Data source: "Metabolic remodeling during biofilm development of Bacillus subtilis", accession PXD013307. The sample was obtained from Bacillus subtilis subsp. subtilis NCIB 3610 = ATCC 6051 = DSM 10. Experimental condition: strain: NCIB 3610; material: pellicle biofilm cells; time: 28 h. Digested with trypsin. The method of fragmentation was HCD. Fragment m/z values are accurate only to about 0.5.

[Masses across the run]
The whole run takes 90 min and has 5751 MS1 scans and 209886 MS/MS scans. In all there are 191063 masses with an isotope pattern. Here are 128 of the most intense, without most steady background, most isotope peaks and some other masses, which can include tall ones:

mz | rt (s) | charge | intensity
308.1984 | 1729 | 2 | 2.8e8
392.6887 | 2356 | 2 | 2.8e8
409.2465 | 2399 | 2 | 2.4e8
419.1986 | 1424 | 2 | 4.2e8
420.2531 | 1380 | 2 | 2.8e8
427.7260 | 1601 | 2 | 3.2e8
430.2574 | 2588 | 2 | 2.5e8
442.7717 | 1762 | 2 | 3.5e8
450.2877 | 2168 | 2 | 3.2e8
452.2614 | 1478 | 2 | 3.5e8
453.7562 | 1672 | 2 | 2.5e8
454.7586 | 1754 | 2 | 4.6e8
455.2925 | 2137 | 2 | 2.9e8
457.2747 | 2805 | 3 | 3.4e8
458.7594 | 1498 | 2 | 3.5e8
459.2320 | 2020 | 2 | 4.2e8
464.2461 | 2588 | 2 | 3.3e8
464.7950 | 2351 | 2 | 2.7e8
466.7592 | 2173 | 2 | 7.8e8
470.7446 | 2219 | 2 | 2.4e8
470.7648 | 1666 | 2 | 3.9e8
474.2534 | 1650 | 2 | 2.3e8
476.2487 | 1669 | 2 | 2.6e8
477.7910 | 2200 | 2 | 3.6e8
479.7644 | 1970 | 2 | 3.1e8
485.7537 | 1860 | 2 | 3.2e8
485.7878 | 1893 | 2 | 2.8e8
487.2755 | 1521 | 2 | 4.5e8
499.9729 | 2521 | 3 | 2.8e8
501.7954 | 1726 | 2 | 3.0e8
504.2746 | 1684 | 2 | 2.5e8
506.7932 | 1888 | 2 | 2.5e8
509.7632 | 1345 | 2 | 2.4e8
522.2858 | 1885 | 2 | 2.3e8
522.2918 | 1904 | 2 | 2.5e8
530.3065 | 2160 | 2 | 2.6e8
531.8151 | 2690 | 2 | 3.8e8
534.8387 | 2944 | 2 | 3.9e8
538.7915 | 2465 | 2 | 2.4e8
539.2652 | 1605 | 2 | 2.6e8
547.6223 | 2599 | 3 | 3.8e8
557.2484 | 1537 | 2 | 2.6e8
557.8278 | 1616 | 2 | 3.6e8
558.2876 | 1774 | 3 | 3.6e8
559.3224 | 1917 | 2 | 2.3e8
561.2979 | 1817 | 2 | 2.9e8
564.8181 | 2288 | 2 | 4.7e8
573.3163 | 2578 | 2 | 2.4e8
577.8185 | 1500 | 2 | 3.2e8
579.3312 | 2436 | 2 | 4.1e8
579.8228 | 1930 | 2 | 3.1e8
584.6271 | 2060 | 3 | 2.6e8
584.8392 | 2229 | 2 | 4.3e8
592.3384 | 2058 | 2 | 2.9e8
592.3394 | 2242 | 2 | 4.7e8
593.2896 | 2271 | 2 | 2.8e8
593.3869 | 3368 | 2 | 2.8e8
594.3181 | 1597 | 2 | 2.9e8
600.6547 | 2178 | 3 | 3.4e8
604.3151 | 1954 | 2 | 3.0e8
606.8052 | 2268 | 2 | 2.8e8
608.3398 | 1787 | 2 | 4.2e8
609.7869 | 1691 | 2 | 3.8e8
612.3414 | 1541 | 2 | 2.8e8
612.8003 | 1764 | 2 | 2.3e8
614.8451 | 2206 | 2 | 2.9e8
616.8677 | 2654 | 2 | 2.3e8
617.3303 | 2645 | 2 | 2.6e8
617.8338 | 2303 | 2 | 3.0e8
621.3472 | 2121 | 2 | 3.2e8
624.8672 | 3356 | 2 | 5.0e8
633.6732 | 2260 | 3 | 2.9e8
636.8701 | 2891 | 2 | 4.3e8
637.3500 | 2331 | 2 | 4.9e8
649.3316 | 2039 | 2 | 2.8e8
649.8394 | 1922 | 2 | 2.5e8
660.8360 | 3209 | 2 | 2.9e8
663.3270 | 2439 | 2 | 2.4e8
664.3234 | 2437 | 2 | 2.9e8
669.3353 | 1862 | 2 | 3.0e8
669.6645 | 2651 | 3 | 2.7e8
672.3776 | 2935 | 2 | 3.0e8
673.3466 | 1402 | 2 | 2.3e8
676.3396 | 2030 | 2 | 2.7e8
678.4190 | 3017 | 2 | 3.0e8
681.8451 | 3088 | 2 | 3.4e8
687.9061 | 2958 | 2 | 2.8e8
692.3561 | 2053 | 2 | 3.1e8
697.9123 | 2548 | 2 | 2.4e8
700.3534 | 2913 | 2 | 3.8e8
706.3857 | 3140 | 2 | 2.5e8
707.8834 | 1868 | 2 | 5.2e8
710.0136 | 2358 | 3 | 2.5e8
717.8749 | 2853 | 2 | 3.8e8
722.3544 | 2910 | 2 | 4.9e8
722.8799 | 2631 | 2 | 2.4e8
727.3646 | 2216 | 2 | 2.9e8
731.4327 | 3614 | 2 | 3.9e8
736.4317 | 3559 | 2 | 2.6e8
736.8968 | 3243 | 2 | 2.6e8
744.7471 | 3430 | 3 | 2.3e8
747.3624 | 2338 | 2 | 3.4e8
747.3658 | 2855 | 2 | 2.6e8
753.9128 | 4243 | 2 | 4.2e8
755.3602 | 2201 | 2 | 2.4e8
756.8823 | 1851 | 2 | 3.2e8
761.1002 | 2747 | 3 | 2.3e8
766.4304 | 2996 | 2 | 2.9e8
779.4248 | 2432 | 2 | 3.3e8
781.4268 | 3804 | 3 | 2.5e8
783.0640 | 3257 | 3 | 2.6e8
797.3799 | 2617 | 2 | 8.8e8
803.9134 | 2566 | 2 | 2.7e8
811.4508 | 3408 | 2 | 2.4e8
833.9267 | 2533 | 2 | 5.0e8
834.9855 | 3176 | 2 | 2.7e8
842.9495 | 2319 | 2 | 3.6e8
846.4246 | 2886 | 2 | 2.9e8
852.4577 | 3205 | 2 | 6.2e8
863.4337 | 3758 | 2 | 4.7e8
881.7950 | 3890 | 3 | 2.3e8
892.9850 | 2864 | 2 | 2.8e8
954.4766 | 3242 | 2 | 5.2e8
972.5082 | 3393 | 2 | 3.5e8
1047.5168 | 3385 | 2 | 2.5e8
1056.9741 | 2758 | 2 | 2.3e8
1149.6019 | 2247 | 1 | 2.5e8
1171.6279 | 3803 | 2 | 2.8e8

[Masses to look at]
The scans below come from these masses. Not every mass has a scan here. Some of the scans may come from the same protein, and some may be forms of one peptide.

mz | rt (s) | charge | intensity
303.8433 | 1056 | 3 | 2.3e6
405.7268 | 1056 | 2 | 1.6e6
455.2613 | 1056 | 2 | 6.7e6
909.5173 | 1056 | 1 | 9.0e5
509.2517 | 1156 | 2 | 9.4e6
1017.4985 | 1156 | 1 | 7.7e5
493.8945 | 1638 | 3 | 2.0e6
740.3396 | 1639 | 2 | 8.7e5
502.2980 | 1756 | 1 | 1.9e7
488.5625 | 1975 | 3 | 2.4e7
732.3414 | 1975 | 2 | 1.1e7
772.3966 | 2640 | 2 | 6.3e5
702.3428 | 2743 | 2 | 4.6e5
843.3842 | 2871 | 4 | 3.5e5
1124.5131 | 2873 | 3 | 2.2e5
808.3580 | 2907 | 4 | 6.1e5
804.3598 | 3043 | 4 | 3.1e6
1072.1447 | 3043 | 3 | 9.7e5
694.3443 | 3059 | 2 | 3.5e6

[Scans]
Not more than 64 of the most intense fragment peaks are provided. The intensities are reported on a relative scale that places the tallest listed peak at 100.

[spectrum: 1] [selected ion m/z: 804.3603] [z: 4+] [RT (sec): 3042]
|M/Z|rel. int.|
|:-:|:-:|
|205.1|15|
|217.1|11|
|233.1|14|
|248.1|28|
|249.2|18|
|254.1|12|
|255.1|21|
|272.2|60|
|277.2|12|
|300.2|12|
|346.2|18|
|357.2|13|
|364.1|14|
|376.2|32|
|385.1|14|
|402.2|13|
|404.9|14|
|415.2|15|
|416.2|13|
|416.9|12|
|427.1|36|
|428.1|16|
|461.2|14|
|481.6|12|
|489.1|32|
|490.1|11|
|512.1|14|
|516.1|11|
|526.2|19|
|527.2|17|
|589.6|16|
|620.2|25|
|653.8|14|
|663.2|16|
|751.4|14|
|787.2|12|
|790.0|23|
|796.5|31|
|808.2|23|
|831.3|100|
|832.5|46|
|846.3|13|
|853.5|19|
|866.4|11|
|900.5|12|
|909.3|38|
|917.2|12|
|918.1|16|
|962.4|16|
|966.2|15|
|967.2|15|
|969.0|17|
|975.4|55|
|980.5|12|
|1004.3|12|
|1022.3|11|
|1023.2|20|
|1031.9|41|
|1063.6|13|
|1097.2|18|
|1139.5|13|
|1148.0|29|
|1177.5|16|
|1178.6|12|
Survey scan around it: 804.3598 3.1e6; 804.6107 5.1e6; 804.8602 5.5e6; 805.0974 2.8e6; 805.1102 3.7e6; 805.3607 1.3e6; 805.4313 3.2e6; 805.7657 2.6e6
Annotated peaks: 427.1 (y3), 526.2 (y4), 663.2 (y5), 831.3 (y7), 962.4 (y8), 481.6 (y8(2+)), 1063.6 (y9), 1177.5 (y10), 796.5 (y13(2+)), 853.5 (y14(2+)), 975.4 (y16(2+)), 1031.9 (y17(2+)), 1097.2 (y18(2+)), 909.3 (y23(3+)), 248.1 (b2), 376.2 (b3), 489.1 (b4), 620.2 (b5), 751.4 (b6), 808.2 (b7), 1022.3 (b9), 1004.3 (b9-H2O), 461.2 (a4 or b8(2+)), 490.1 (b4 iso1), 832.5 (y7 iso1), 1178.6 (y10 iso1)
Assignment: SC(+57.02)QLMMGITMLDQNNNWNTMPAHVHDR - 0.99
Source protein: 4-deoxy-L-threo-5-hexosulose-uronate ketol-isomerase (kduI, P50843)

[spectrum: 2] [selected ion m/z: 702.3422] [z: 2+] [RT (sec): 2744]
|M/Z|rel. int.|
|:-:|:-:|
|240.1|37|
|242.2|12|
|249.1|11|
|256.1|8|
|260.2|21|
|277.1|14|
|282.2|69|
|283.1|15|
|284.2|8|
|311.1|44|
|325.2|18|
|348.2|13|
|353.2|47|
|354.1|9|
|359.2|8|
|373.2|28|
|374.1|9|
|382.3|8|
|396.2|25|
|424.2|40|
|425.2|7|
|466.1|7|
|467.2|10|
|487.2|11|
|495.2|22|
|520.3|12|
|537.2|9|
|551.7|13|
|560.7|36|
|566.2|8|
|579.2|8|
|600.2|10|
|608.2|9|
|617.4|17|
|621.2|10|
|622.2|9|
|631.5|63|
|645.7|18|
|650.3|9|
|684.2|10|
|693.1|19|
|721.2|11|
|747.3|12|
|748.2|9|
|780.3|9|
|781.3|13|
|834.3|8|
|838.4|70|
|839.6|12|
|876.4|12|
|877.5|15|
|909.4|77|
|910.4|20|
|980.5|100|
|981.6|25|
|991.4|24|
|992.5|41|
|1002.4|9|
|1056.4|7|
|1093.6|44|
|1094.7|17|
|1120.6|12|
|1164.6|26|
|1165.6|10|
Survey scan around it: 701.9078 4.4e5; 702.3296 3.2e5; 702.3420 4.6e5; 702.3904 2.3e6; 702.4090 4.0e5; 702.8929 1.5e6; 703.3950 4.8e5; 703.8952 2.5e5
Annotated peaks: 617.4 (y5), 780.3 (y6), 1056.4 (y8), 277.1 (b2), 348.2 (b3), 487.2 (y4-NH3), 249.1 (a2), 693.1 (p-H2O(2+))
Assignment: M(+15.99)EAYLYLDLEK - 0.90
Source protein: 4-deoxy-L-threo-5-hexosulose-uronate ketol-isomerase (kduI, P50843)

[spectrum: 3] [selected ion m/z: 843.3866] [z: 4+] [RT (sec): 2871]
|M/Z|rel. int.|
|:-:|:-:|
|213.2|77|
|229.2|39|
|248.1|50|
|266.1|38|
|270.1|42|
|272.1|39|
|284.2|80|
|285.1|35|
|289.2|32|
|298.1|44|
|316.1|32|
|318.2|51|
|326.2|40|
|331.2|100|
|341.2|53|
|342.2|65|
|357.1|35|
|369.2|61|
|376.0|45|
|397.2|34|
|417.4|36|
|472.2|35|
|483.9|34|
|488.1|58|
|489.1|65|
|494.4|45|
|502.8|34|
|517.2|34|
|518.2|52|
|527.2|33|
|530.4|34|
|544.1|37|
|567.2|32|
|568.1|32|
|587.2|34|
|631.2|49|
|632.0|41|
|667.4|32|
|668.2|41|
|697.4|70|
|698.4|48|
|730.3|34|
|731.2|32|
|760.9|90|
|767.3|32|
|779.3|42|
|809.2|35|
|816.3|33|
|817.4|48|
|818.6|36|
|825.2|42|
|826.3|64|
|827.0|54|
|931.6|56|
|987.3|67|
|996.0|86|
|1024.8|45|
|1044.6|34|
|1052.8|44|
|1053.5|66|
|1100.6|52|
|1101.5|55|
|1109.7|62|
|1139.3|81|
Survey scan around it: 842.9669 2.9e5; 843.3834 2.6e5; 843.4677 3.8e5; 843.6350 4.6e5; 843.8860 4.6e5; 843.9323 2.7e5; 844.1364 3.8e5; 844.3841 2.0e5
Against scan 1, this peptide measures about 156.11 Da heavier. The peaks in common include that scan's b2, b3 and b4. Shifted by that mass, divided by the ion's charge: scan 1's y7 to 987.3 (y8 here), y14(2+) to 931.6 (y15(2+) here), y17(2+) to 1109.7 (y18(2+) here).
Annotated peaks: 331.2 (y2), 987.3 (y8), 931.6 (y15(2+)), 1052.8 (y17(2+)), 1109.7 (y18(2+)), 248.1 (b2), 376.0 (b3), 489.1 (b4)
Assignment: SC(+57.02)QLMMGITMLDQNNNWNTMPAHVHDRR - 0.90
Source protein: 4-deoxy-L-threo-5-hexosulose-uronate ketol-isomerase (kduI, P50843)

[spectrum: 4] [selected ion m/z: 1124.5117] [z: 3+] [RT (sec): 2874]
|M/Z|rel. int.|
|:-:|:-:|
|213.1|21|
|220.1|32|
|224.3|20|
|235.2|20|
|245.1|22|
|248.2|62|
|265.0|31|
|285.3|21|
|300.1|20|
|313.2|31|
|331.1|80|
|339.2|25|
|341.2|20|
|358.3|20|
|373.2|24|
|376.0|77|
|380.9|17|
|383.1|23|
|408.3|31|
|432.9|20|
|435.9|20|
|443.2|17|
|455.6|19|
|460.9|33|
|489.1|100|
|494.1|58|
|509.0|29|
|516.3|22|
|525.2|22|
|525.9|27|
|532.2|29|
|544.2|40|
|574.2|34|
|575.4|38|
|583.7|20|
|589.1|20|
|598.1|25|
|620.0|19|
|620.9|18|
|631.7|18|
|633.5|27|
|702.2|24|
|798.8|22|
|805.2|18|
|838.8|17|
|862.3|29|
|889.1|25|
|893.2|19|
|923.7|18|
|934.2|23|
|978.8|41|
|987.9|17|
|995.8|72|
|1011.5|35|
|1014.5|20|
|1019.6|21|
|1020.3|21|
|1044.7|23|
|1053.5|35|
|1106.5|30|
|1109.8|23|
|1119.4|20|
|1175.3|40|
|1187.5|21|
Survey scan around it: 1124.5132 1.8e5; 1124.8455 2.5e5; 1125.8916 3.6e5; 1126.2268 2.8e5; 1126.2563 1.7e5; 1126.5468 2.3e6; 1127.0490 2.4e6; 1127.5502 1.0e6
Annotated peaks: 331.1 (y2), 494.1 (y8(2+)), 995.8 (y16(2+)), 1053.5 (y17(2+)), 1109.8 (y18(2+)), 1175.3 (y19(2+)), 248.2 (b2), 376.0 (b3), 489.1 (b4), 620.0 (b5), 1019.6 (b17(2+)), 313.2 (y2-H2O), 220.1 (a2)
Assignment: SC(+57.02)QLMMGITMLDQNNNWNTMPAHVHDRR picked at isotope +1 - 0.50; else SC(+57.02)QLMMGITMLDQNNNWN(+0.98)TMPAHVHDRR - 0.10; else SC(+57.02)QLMMGITMLDQNN(+0.98)NWNTMPAHVHDRR - 0.10; else SC(+57.02)QLMMGITMLDQN(+0.98)NNWNTMPAHVHDRR - 0.10
The extra dalton could be deamidation or an isotope peak.
Source protein: 4-deoxy-L-threo-5-hexosulose-uronate ketol-isomerase (kduI, P50843), if the peptide is right

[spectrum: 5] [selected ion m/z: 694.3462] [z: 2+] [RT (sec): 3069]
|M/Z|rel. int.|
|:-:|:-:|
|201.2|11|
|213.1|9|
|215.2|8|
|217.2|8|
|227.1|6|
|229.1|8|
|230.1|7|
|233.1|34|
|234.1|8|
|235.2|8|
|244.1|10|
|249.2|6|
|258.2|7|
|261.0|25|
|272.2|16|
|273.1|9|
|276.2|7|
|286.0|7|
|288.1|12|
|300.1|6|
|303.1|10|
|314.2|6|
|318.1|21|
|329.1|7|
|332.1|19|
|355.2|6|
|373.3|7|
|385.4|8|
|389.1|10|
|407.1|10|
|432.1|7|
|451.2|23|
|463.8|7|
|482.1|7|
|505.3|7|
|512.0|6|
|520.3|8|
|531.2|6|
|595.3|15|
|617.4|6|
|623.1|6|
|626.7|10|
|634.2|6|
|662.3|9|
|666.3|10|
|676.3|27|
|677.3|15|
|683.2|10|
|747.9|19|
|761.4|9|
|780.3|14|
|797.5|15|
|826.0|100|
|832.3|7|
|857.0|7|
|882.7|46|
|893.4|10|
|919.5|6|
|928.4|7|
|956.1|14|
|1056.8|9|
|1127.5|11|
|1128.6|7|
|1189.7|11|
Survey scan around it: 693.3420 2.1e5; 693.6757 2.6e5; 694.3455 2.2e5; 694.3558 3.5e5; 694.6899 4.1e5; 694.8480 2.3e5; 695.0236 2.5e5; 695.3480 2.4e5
Against scan 2, this peptide measures about 15.99 Da lighter. Recurring here: that scan's y5 and y6. Moved by the same mass: that scan's b2 to 261.0, b3 to 332.1.
Annotated peaks: 276.2 (y2), 389.1 (y3), 617.4 (y5), 780.3 (y6), 893.4 (y7), 1127.5 (y9), 261.0 (b2), 332.1 (b3), 258.2 (y2-H2O), 300.1 (y5-H2O(2+)), 314.2 (b3-H2O), 233.1 (a2), 1128.6 (y9 iso1)
Assignment: MEAYLYLDLEK - 0.99
Source protein: 4-deoxy-L-threo-5-hexosulose-uronate ketol-isomerase (kduI, P50843)

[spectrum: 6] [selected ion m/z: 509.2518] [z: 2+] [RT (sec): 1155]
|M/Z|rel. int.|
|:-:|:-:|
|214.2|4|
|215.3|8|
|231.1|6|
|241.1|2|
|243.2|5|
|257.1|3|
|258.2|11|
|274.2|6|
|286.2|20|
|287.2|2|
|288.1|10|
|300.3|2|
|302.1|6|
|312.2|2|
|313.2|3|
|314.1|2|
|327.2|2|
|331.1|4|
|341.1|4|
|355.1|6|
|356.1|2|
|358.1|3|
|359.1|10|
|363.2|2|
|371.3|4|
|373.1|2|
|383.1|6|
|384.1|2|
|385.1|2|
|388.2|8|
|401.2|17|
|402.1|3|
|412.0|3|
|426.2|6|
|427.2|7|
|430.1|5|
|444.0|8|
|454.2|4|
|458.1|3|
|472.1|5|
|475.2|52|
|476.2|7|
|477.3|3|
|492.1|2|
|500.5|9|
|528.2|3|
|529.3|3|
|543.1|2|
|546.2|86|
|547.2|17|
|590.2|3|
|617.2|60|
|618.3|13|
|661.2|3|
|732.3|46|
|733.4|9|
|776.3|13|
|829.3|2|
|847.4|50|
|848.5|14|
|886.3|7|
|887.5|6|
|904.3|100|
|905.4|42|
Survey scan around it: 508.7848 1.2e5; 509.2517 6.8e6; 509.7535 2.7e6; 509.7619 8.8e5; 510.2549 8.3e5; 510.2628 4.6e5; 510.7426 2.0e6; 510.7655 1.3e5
Annotated peaks: 274.2 (y2), 388.2 (y3), 475.2 (y4), 546.2 (y5), 617.2 (y6), 732.3 (y7), 847.4 (y8), 904.3 (y9), 286.2 (b3), 401.2 (b4), 472.1 (b5), 543.1 (b6), 257.1 (y2-NH3), 528.2 (y5-H2O), 829.3 (y8-H2O), 886.3 (y9-H2O), 383.1 (b4-H2O), 454.2 (b5-H2O), 258.2 (a3), 373.1 (a4), 500.5 (p-H2O(2+)), 402.1 (b4 iso1), 476.2 (y4 iso1), 547.2 (y5 iso1), 618.3 (y6 iso1), 733.4 (y7 iso1), 848.5 (y8 iso1), 905.4 (y9 iso1)
Assignment: LGDDAASNVR - 0.99
Source protein: 4-deoxy-L-threo-5-hexosulose-uronate ketol-isomerase (kduI, P50843)

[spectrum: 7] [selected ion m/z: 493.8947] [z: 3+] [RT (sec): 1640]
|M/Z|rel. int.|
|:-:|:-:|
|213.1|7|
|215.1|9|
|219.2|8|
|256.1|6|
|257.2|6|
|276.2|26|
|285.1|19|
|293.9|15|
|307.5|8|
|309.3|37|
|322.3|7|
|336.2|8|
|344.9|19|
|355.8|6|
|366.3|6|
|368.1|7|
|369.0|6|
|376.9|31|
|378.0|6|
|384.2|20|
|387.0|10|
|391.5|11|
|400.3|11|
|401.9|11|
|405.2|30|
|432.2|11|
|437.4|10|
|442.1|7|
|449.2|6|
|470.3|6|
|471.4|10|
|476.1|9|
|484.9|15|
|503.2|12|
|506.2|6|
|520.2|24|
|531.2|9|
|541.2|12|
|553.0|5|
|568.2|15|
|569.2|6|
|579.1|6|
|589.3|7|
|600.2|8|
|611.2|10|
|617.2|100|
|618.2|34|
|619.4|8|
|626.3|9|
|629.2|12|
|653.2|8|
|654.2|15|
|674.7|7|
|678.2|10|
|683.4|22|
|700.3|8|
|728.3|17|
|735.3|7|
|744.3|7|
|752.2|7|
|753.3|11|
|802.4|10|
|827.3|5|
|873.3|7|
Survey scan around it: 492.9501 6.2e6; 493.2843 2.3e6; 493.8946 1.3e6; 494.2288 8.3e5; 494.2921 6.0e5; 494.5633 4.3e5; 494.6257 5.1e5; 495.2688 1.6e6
Annotated peaks: 276.2 (y2), 405.2 (y3), 520.2 (y4), 309.3 (y5(2+)), 802.4 (y7), 401.9 (y7(2+)), 384.2 (b3), 531.2 (b4), 678.2 (b5), 735.3 (b6), 368.1 (b6(2+)), 432.2 (b7(2+)), 653.2 (b11(2+)), 600.2 (y5-NH3), 728.3 (y6-NH3), 219.2 (a2), 617.2 (y5 or y10(2+))
Assignment: VFHFM(+15.99)GQPDETR - 0.99
Source protein: 4-deoxy-L-threo-5-hexosulose-uronate ketol-isomerase (kduI, P50843)

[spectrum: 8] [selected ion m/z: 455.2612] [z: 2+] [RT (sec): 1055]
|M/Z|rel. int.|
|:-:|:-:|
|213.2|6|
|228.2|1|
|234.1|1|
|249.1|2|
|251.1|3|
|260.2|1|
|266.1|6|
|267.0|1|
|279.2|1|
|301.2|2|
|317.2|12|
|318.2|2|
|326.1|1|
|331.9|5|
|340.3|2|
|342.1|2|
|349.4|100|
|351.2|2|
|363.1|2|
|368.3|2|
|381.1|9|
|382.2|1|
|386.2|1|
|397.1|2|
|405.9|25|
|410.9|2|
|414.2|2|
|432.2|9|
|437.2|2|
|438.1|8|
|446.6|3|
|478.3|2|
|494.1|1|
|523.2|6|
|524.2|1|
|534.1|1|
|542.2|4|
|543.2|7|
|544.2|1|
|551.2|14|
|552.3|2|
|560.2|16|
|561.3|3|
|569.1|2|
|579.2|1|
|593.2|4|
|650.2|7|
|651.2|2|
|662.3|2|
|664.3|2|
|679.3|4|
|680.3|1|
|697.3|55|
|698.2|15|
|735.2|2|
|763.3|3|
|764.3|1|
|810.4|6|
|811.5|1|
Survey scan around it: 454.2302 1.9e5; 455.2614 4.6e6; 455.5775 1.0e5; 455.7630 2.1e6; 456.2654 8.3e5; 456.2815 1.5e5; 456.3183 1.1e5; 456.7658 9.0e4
Annotated peaks: 317.2 (y3), 432.2 (y4), 560.2 (y5), 697.3 (y6), 349.4 (y6(2+)), 810.4 (y7), 405.9 (y7(2+)), 213.2 (b2), 593.2 (b5), 650.2 (b6), 763.3 (b7), 414.2 (y4-H2O), 542.2 (y5-H2O), 543.2 (y5-NH3), 679.3 (y6-H2O), 544.2 (y5-NH3 iso1), 561.3 (y5 iso1), 651.2 (b6 iso1), 698.2 (y6 iso1), 764.3 (b7 iso1), 811.5 (y7 iso1)
Assignment: VIHQDGIK - 0.99
Source protein: 4-deoxy-L-threo-5-hexosulose-uronate ketol-isomerase (kduI, P50843)

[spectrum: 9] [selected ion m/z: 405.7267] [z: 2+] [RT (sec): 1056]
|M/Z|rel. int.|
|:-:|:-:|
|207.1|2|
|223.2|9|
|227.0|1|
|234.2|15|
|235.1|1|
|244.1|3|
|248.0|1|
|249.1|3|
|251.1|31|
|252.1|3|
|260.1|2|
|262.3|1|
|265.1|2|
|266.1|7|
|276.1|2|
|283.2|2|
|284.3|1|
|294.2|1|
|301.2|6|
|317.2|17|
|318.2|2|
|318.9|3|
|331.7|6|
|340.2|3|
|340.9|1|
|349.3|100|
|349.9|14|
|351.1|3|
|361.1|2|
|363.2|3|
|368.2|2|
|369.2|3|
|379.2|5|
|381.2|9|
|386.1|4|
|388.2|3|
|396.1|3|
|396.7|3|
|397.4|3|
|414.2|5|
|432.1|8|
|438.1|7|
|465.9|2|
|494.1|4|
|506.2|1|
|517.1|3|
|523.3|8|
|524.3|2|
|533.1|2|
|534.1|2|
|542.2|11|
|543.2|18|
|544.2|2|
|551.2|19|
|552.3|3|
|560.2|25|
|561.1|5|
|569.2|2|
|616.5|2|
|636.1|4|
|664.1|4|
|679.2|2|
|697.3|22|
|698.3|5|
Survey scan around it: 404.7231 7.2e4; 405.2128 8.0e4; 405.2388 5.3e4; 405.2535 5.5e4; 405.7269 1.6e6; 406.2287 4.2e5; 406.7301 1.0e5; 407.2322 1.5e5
Against scan 8, this peptide measures about 99.07 Da lighter. The two peak together, so the shorter may have broken off the longer in the ion source. Recurring here: scan 8's y3, y4, y5, y6 and y6(2+). Shifted by that mass: scan 8's b5 to 494.1 (b4 here), b6 to 551.2 (b5 here).
Annotated peaks: 260.1 (y2), 317.2 (y3), 432.1 (y4), 560.2 (y5), 697.3 (y6), 349.3 (y6(2+)), 251.1 (b2), 379.2 (b3), 494.1 (b4), 551.2 (b5), 414.2 (y4-H2O), 542.2 (y5-H2O), 543.2 (y5-NH3), 533.1 (b5-H2O), 223.2 (a2), 544.2 (y5-NH3 iso1), 552.3 (b5 iso1), 561.1 (y5 iso1), 698.3 (y6 iso1)
Assignment: IHQDGIK - 0.99
Source protein: 4-deoxy-L-threo-5-hexosulose-uronate ketol-isomerase (kduI, P50843)

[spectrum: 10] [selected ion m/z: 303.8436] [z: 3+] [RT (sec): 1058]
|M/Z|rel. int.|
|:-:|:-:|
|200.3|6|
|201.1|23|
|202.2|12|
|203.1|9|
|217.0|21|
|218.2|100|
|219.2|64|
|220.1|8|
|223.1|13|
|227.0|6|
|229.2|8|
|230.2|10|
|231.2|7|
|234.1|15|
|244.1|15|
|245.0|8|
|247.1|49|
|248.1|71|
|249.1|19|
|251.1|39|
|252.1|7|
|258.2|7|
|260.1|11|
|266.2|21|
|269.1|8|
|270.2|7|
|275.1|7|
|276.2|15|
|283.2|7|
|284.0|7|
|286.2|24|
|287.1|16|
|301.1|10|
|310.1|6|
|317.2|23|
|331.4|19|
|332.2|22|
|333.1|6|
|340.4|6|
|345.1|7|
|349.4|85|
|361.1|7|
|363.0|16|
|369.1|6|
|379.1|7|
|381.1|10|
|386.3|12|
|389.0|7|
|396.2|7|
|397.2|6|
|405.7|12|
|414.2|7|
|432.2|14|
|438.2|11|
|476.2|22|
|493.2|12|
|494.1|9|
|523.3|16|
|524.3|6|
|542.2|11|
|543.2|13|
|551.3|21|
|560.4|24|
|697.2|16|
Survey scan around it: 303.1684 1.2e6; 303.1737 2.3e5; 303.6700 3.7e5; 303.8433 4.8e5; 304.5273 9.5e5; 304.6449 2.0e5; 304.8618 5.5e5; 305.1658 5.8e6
Same neutral mass as scan 8, at another charge and at about the same time. Recurring here: scan 8's y3, y4, y5, y6, y6(2+) and y7(2+).
Annotated peaks: 260.1 (y2), 317.2 (y3), 432.2 (y4), 560.4 (y5), 697.2 (y6), 349.4 (y6(2+)), 405.7 (y7(2+)), 332.2 (b3-H2O)
Assignment: VIHQDGIK - 0.99
Source protein: 4-deoxy-L-threo-5-hexosulose-uronate ketol-isomerase (kduI, P50843)

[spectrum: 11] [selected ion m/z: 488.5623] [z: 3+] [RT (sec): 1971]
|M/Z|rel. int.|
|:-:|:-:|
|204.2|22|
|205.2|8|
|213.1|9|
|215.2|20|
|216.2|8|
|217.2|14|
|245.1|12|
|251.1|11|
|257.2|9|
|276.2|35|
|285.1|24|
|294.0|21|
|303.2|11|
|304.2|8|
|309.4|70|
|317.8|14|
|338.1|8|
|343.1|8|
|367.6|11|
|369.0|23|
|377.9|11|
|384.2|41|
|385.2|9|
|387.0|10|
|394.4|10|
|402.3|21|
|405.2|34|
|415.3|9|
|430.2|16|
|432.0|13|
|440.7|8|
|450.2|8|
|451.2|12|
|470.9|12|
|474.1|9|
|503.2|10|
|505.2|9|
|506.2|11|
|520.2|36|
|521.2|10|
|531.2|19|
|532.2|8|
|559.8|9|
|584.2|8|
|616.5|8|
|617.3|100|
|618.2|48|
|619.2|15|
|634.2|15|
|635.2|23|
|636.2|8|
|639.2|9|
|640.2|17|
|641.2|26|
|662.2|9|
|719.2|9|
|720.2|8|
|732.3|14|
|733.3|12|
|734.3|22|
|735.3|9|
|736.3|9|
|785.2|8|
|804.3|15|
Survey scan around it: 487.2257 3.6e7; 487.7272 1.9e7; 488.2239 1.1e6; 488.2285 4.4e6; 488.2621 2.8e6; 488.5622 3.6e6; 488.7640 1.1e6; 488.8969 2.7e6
Against scan 7, this peptide measures about 16.00 Da lighter. Shared peaks include scan 7's b3, b4, y2, y3, y4 and y5(2+).
Annotated peaks: 276.2 (y2), 405.2 (y3), 520.2 (y4), 617.3 (y5), 309.4 (y5(2+)), 384.2 (b3), 531.2 (b4), 385.2 (b3 iso1), 521.2 (y4 iso1), 532.2 (b4 iso1), 618.2 (y5 iso1)
Assignment: VFHFMGQPDETR - 0.99
Source protein: 4-deoxy-L-threo-5-hexosulose-uronate ketol-isomerase (kduI, P50843)

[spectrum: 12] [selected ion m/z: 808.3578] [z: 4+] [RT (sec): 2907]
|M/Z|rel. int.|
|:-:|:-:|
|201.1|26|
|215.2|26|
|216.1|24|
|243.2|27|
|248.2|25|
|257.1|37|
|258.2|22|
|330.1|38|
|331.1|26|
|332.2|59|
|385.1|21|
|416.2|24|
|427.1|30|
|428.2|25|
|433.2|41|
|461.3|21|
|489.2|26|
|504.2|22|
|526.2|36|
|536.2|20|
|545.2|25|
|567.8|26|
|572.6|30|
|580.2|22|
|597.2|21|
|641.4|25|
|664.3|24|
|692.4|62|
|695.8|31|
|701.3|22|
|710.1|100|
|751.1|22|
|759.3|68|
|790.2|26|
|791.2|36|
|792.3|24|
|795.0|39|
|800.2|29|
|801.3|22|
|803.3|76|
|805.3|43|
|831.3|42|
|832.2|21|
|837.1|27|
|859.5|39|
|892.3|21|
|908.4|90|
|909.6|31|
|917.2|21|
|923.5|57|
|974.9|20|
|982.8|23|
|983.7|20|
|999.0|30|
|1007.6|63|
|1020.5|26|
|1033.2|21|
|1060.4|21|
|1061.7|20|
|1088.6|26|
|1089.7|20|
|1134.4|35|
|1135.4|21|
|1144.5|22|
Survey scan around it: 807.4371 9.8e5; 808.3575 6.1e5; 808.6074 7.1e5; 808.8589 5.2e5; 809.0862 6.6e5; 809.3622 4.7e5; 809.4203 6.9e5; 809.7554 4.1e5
Annotated peaks: 427.1 (y3), 526.2 (y4), 332.2 (y5(2+)), 831.3 (y7), 416.2 (y7(2+)), 597.2 (y10(2+)), 982.8 (y16(2+)), 248.2 (b2), 489.2 (b4), 751.1 (b6), 790.2 (b7-H2O), 803.3 (b14-H2O(2+)), 832.2 (y7 iso1)
Assignment: SC(+57.02)QLMMGITMLDQNNNWNTM(+15.99)PAHVHDR - 0.30; else SC(+57.02)QLMMGITM(+15.99)LDQNNNWNTMPAHVHDR - 0.25; else SC(+57.02)QLM(+15.99)MGITMLDQNNNWNTMPAHVHDR - 0.15; else SC(+57.02)QLMM(+15.99)GITMLDQNNNWNTMPAHVHDR - 0.15
The doubt is over which residue is modified.
Source protein: 4-deoxy-L-threo-5-hexosulose-uronate ketol-isomerase (kduI, P50843)

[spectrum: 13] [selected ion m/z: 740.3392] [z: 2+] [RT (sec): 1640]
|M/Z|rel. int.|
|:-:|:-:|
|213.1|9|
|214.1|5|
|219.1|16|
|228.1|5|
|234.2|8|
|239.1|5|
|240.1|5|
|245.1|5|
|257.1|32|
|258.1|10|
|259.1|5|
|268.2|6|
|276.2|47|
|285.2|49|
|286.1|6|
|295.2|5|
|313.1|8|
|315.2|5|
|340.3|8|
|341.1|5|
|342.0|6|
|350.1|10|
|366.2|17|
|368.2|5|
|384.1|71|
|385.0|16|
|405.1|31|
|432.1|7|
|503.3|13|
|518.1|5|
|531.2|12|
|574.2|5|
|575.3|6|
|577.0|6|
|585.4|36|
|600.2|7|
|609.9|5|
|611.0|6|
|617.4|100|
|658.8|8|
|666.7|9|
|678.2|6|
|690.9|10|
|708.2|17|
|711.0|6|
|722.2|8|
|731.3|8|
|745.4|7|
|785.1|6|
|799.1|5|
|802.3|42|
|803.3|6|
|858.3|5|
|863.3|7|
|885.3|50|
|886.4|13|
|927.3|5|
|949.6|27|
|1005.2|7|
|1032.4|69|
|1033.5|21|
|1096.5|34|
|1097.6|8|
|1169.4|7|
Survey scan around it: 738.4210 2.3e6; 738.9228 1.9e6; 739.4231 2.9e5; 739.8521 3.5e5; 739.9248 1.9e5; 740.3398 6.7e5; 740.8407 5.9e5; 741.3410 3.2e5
The same neutral mass as scan 7, in a different charge state and at about the same time. The peaks in common include that scan's b3, b4, b5, y2, y3 and y7.
Annotated peaks: 276.2 (y2), 405.1 (y3), 745.4 (y6), 802.3 (y7), 949.6 (y8), 1096.5 (y9), 690.9 (y11(2+)), 384.1 (b3), 531.2 (b4), 678.2 (b5), 863.3 (b7), 600.2 (y5-NH3), 366.2 (b3-H2O), 219.1 (a2), 503.3 (a4 or y4-NH3), 617.4 (y5 or y10(2+)), 731.3 (p-H2O(2+)), 385.0 (b3 iso1), 803.3 (y7 iso1), 1097.6 (y9 iso1)
Assignment: VFHFM(+15.99)GQPDETR - 0.99
Source protein: 4-deoxy-L-threo-5-hexosulose-uronate ketol-isomerase (kduI, P50843)

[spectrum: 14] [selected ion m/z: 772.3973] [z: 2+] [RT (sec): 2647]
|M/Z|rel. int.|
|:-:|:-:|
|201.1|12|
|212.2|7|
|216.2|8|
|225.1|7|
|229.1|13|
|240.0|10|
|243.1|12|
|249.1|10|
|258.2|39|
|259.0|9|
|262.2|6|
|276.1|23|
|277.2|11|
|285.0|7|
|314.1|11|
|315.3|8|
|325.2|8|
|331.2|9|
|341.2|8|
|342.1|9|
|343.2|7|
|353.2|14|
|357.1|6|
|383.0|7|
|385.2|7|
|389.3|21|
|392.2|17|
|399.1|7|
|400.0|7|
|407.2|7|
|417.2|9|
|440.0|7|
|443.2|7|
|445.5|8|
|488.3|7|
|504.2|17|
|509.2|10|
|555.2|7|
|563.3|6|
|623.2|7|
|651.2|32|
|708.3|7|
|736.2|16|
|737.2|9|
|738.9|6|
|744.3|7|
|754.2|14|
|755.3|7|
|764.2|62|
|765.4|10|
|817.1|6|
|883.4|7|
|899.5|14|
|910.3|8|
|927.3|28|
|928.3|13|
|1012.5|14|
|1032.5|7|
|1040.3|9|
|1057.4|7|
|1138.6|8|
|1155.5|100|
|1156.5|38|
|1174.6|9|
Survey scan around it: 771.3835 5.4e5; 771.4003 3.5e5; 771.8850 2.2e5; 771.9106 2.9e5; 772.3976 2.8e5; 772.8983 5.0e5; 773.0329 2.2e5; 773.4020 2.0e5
Relative to scan 5, the neutral mass is about 156.10 Da heavier. The peaks in common include scan 5's y2 and y3. Shifted by that mass: that scan's b2 to 417.2 (b3 here), b3 to 488.3 (b4 here).
Annotated peaks: 276.1 (y2), 389.3 (y3), 504.2 (y4), 417.2 (b3), 488.3 (b4), 651.2 (b5), 764.2 (b6), 927.3 (b7), 1040.3 (b8), 1155.5 (b9), 258.2 (y2-H2O), 399.1 (b3-H2O), 400.0 (b3-NH3), 910.3 (b7-NH3), 1138.6 (b9-NH3), 623.2 (a5), 1012.5 (a8), 765.4 (b6 iso1), 928.3 (b7 iso1), 1156.5 (b9 iso1)
Assignment: RMEAYLYLDLEK - 0.99
Source protein: 4-deoxy-L-threo-5-hexosulose-uronate ketol-isomerase (kduI, P50843)

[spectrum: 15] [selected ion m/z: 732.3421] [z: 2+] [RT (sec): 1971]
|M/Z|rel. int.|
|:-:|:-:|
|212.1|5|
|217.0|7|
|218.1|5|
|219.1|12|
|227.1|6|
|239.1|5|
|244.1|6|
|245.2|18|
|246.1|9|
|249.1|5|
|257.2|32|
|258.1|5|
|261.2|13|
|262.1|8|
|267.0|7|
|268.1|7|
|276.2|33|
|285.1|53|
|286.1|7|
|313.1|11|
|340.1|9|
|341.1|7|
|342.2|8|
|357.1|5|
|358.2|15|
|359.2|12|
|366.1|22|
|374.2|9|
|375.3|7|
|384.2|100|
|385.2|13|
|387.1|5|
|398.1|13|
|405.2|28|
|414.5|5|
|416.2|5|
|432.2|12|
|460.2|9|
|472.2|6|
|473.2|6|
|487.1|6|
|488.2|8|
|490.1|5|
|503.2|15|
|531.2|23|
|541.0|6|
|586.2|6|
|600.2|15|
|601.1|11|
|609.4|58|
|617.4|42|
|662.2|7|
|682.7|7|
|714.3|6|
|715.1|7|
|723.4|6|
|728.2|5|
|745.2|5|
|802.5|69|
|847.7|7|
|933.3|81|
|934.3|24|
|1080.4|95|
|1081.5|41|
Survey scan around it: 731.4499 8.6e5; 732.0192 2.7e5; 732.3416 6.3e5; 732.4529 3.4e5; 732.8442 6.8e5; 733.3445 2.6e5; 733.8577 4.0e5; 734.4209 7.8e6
The same neutral mass as scan 11, at another charge and at about the same time. Recurring here: scan 11's b3, b4, y2, y3 and y5.
Annotated peaks: 276.2 (y2), 405.2 (y3), 617.4 (y5), 745.2 (y6), 802.5 (y7), 933.3 (y8), 1080.4 (y9), 541.0 (y9(2+)), 609.4 (y10(2+)), 384.2 (b3), 531.2 (b4), 662.2 (b5), 387.1 (y3-H2O), 728.2 (y6-NH3), 366.1 (b3-H2O), 219.1 (a2), 503.2 (a4 or y4-NH3), 600.2 (y5-NH3 or y10-H2O(2+)), 723.4 (p-H2O(2+)), 385.2 (b3 iso1), 934.3 (y8 iso1), 1081.5 (y9 iso1)
Assignment: VFHFMGQPDETR - 0.99
Source protein: 4-deoxy-L-threo-5-hexosulose-uronate ketol-isomerase (kduI, P50843)

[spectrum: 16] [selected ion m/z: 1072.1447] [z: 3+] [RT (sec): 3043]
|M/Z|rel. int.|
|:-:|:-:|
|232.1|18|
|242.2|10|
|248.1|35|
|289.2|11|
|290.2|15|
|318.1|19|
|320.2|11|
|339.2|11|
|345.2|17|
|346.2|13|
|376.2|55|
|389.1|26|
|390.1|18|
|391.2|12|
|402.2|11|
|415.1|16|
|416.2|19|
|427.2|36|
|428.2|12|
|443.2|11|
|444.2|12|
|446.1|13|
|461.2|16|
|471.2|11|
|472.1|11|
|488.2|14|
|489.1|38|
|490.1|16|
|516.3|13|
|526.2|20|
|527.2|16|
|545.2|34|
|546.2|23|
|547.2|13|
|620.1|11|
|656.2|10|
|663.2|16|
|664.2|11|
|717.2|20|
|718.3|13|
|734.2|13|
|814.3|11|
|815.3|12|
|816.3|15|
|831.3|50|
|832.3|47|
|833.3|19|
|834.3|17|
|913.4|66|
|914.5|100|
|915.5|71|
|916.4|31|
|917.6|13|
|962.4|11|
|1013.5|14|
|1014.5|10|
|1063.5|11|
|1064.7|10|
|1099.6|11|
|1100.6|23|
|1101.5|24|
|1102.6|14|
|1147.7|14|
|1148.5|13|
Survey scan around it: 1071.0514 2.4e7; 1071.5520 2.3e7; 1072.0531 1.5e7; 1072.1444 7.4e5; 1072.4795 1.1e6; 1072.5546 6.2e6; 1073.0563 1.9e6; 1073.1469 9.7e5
The same neutral mass as scan 1, at another charge and at about the same time. The peaks in common include scan 1's b4, b5, y3, y4, y5, y7, y8 and y9.
Annotated peaks: 290.2 (y2), 427.2 (y3), 526.2 (y4), 663.2 (y5), 831.3 (y7), 416.2 (y7(2+)), 962.4 (y8), 1063.5 (y9), 1147.7 (y19(2+)), 248.1 (b2), 489.1 (b4), 620.1 (b5), 471.2 (b4-H2O), 376.2 (b3 or b6(2+)), 461.2 (a4 or b8(2+)), 734.2 (b6-NH3 or y6), 428.2 (y3 iso1), 490.1 (b4 iso1)
Assignment: SC(+57.02)QLMMGITMLDQNNNWNTMPAHVHDR - 0.99
Source protein: 4-deoxy-L-threo-5-hexosulose-uronate ketol-isomerase (kduI, P50843)

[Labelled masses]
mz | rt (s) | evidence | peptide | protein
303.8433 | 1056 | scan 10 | VIHQDGIK | kduI
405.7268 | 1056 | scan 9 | IHQDGIK | kduI
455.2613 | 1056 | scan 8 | VIHQDGIK | kduI
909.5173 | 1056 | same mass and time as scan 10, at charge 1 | VIHQDGIK | kduI
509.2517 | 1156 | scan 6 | LGDDAASNVR | kduI
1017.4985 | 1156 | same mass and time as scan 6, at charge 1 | LGDDAASNVR | kduI
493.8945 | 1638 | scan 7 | VFHFM(+15.99)GQPDETR | kduI
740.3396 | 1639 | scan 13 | VFHFM(+15.99)GQPDETR | kduI
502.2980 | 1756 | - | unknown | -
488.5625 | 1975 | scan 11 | VFHFMGQPDETR | kduI
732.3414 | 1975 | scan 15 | VFHFMGQPDETR | kduI
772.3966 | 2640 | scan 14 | RMEAYLYLDLEK | kduI
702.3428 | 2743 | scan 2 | M(+15.99)EAYLYLDLEK | kduI
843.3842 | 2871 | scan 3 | SC(+57.02)QLMMGITMLDQNNNWNTMPAHVHDRR | kduI
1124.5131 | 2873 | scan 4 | SC(+57.02)QLMMGITMLDQNNNWNTMPAHVHDRR picked at isotope +1 (only a guess) | kduI, if the peptide is right
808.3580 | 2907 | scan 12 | SC(+57.02)QLMMGITMLDQNNNWNTM(+15.99)PAHVHDR (site uncertain) | kduI
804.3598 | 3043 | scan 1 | SC(+57.02)QLMMGITMLDQNNNWNTMPAHVHDR | kduI
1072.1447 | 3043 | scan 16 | SC(+57.02)QLMMGITMLDQNNNWNTMPAHVHDR | kduI
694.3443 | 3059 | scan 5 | MEAYLYLDLEK | kduI

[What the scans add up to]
- Scans 1, 2, 3, 5, 6, 7, 8, 9, 10, 11, 12, 13, 14, 15 and 16: 8 peptides of 4-deoxy-L-threo-5-hexosulose-uronate ketol-isomerase (kduI, P50843). These scans cover residues 149-158, 163-209 and 213-224 of its 275 residues. Scan 4 may belong here too.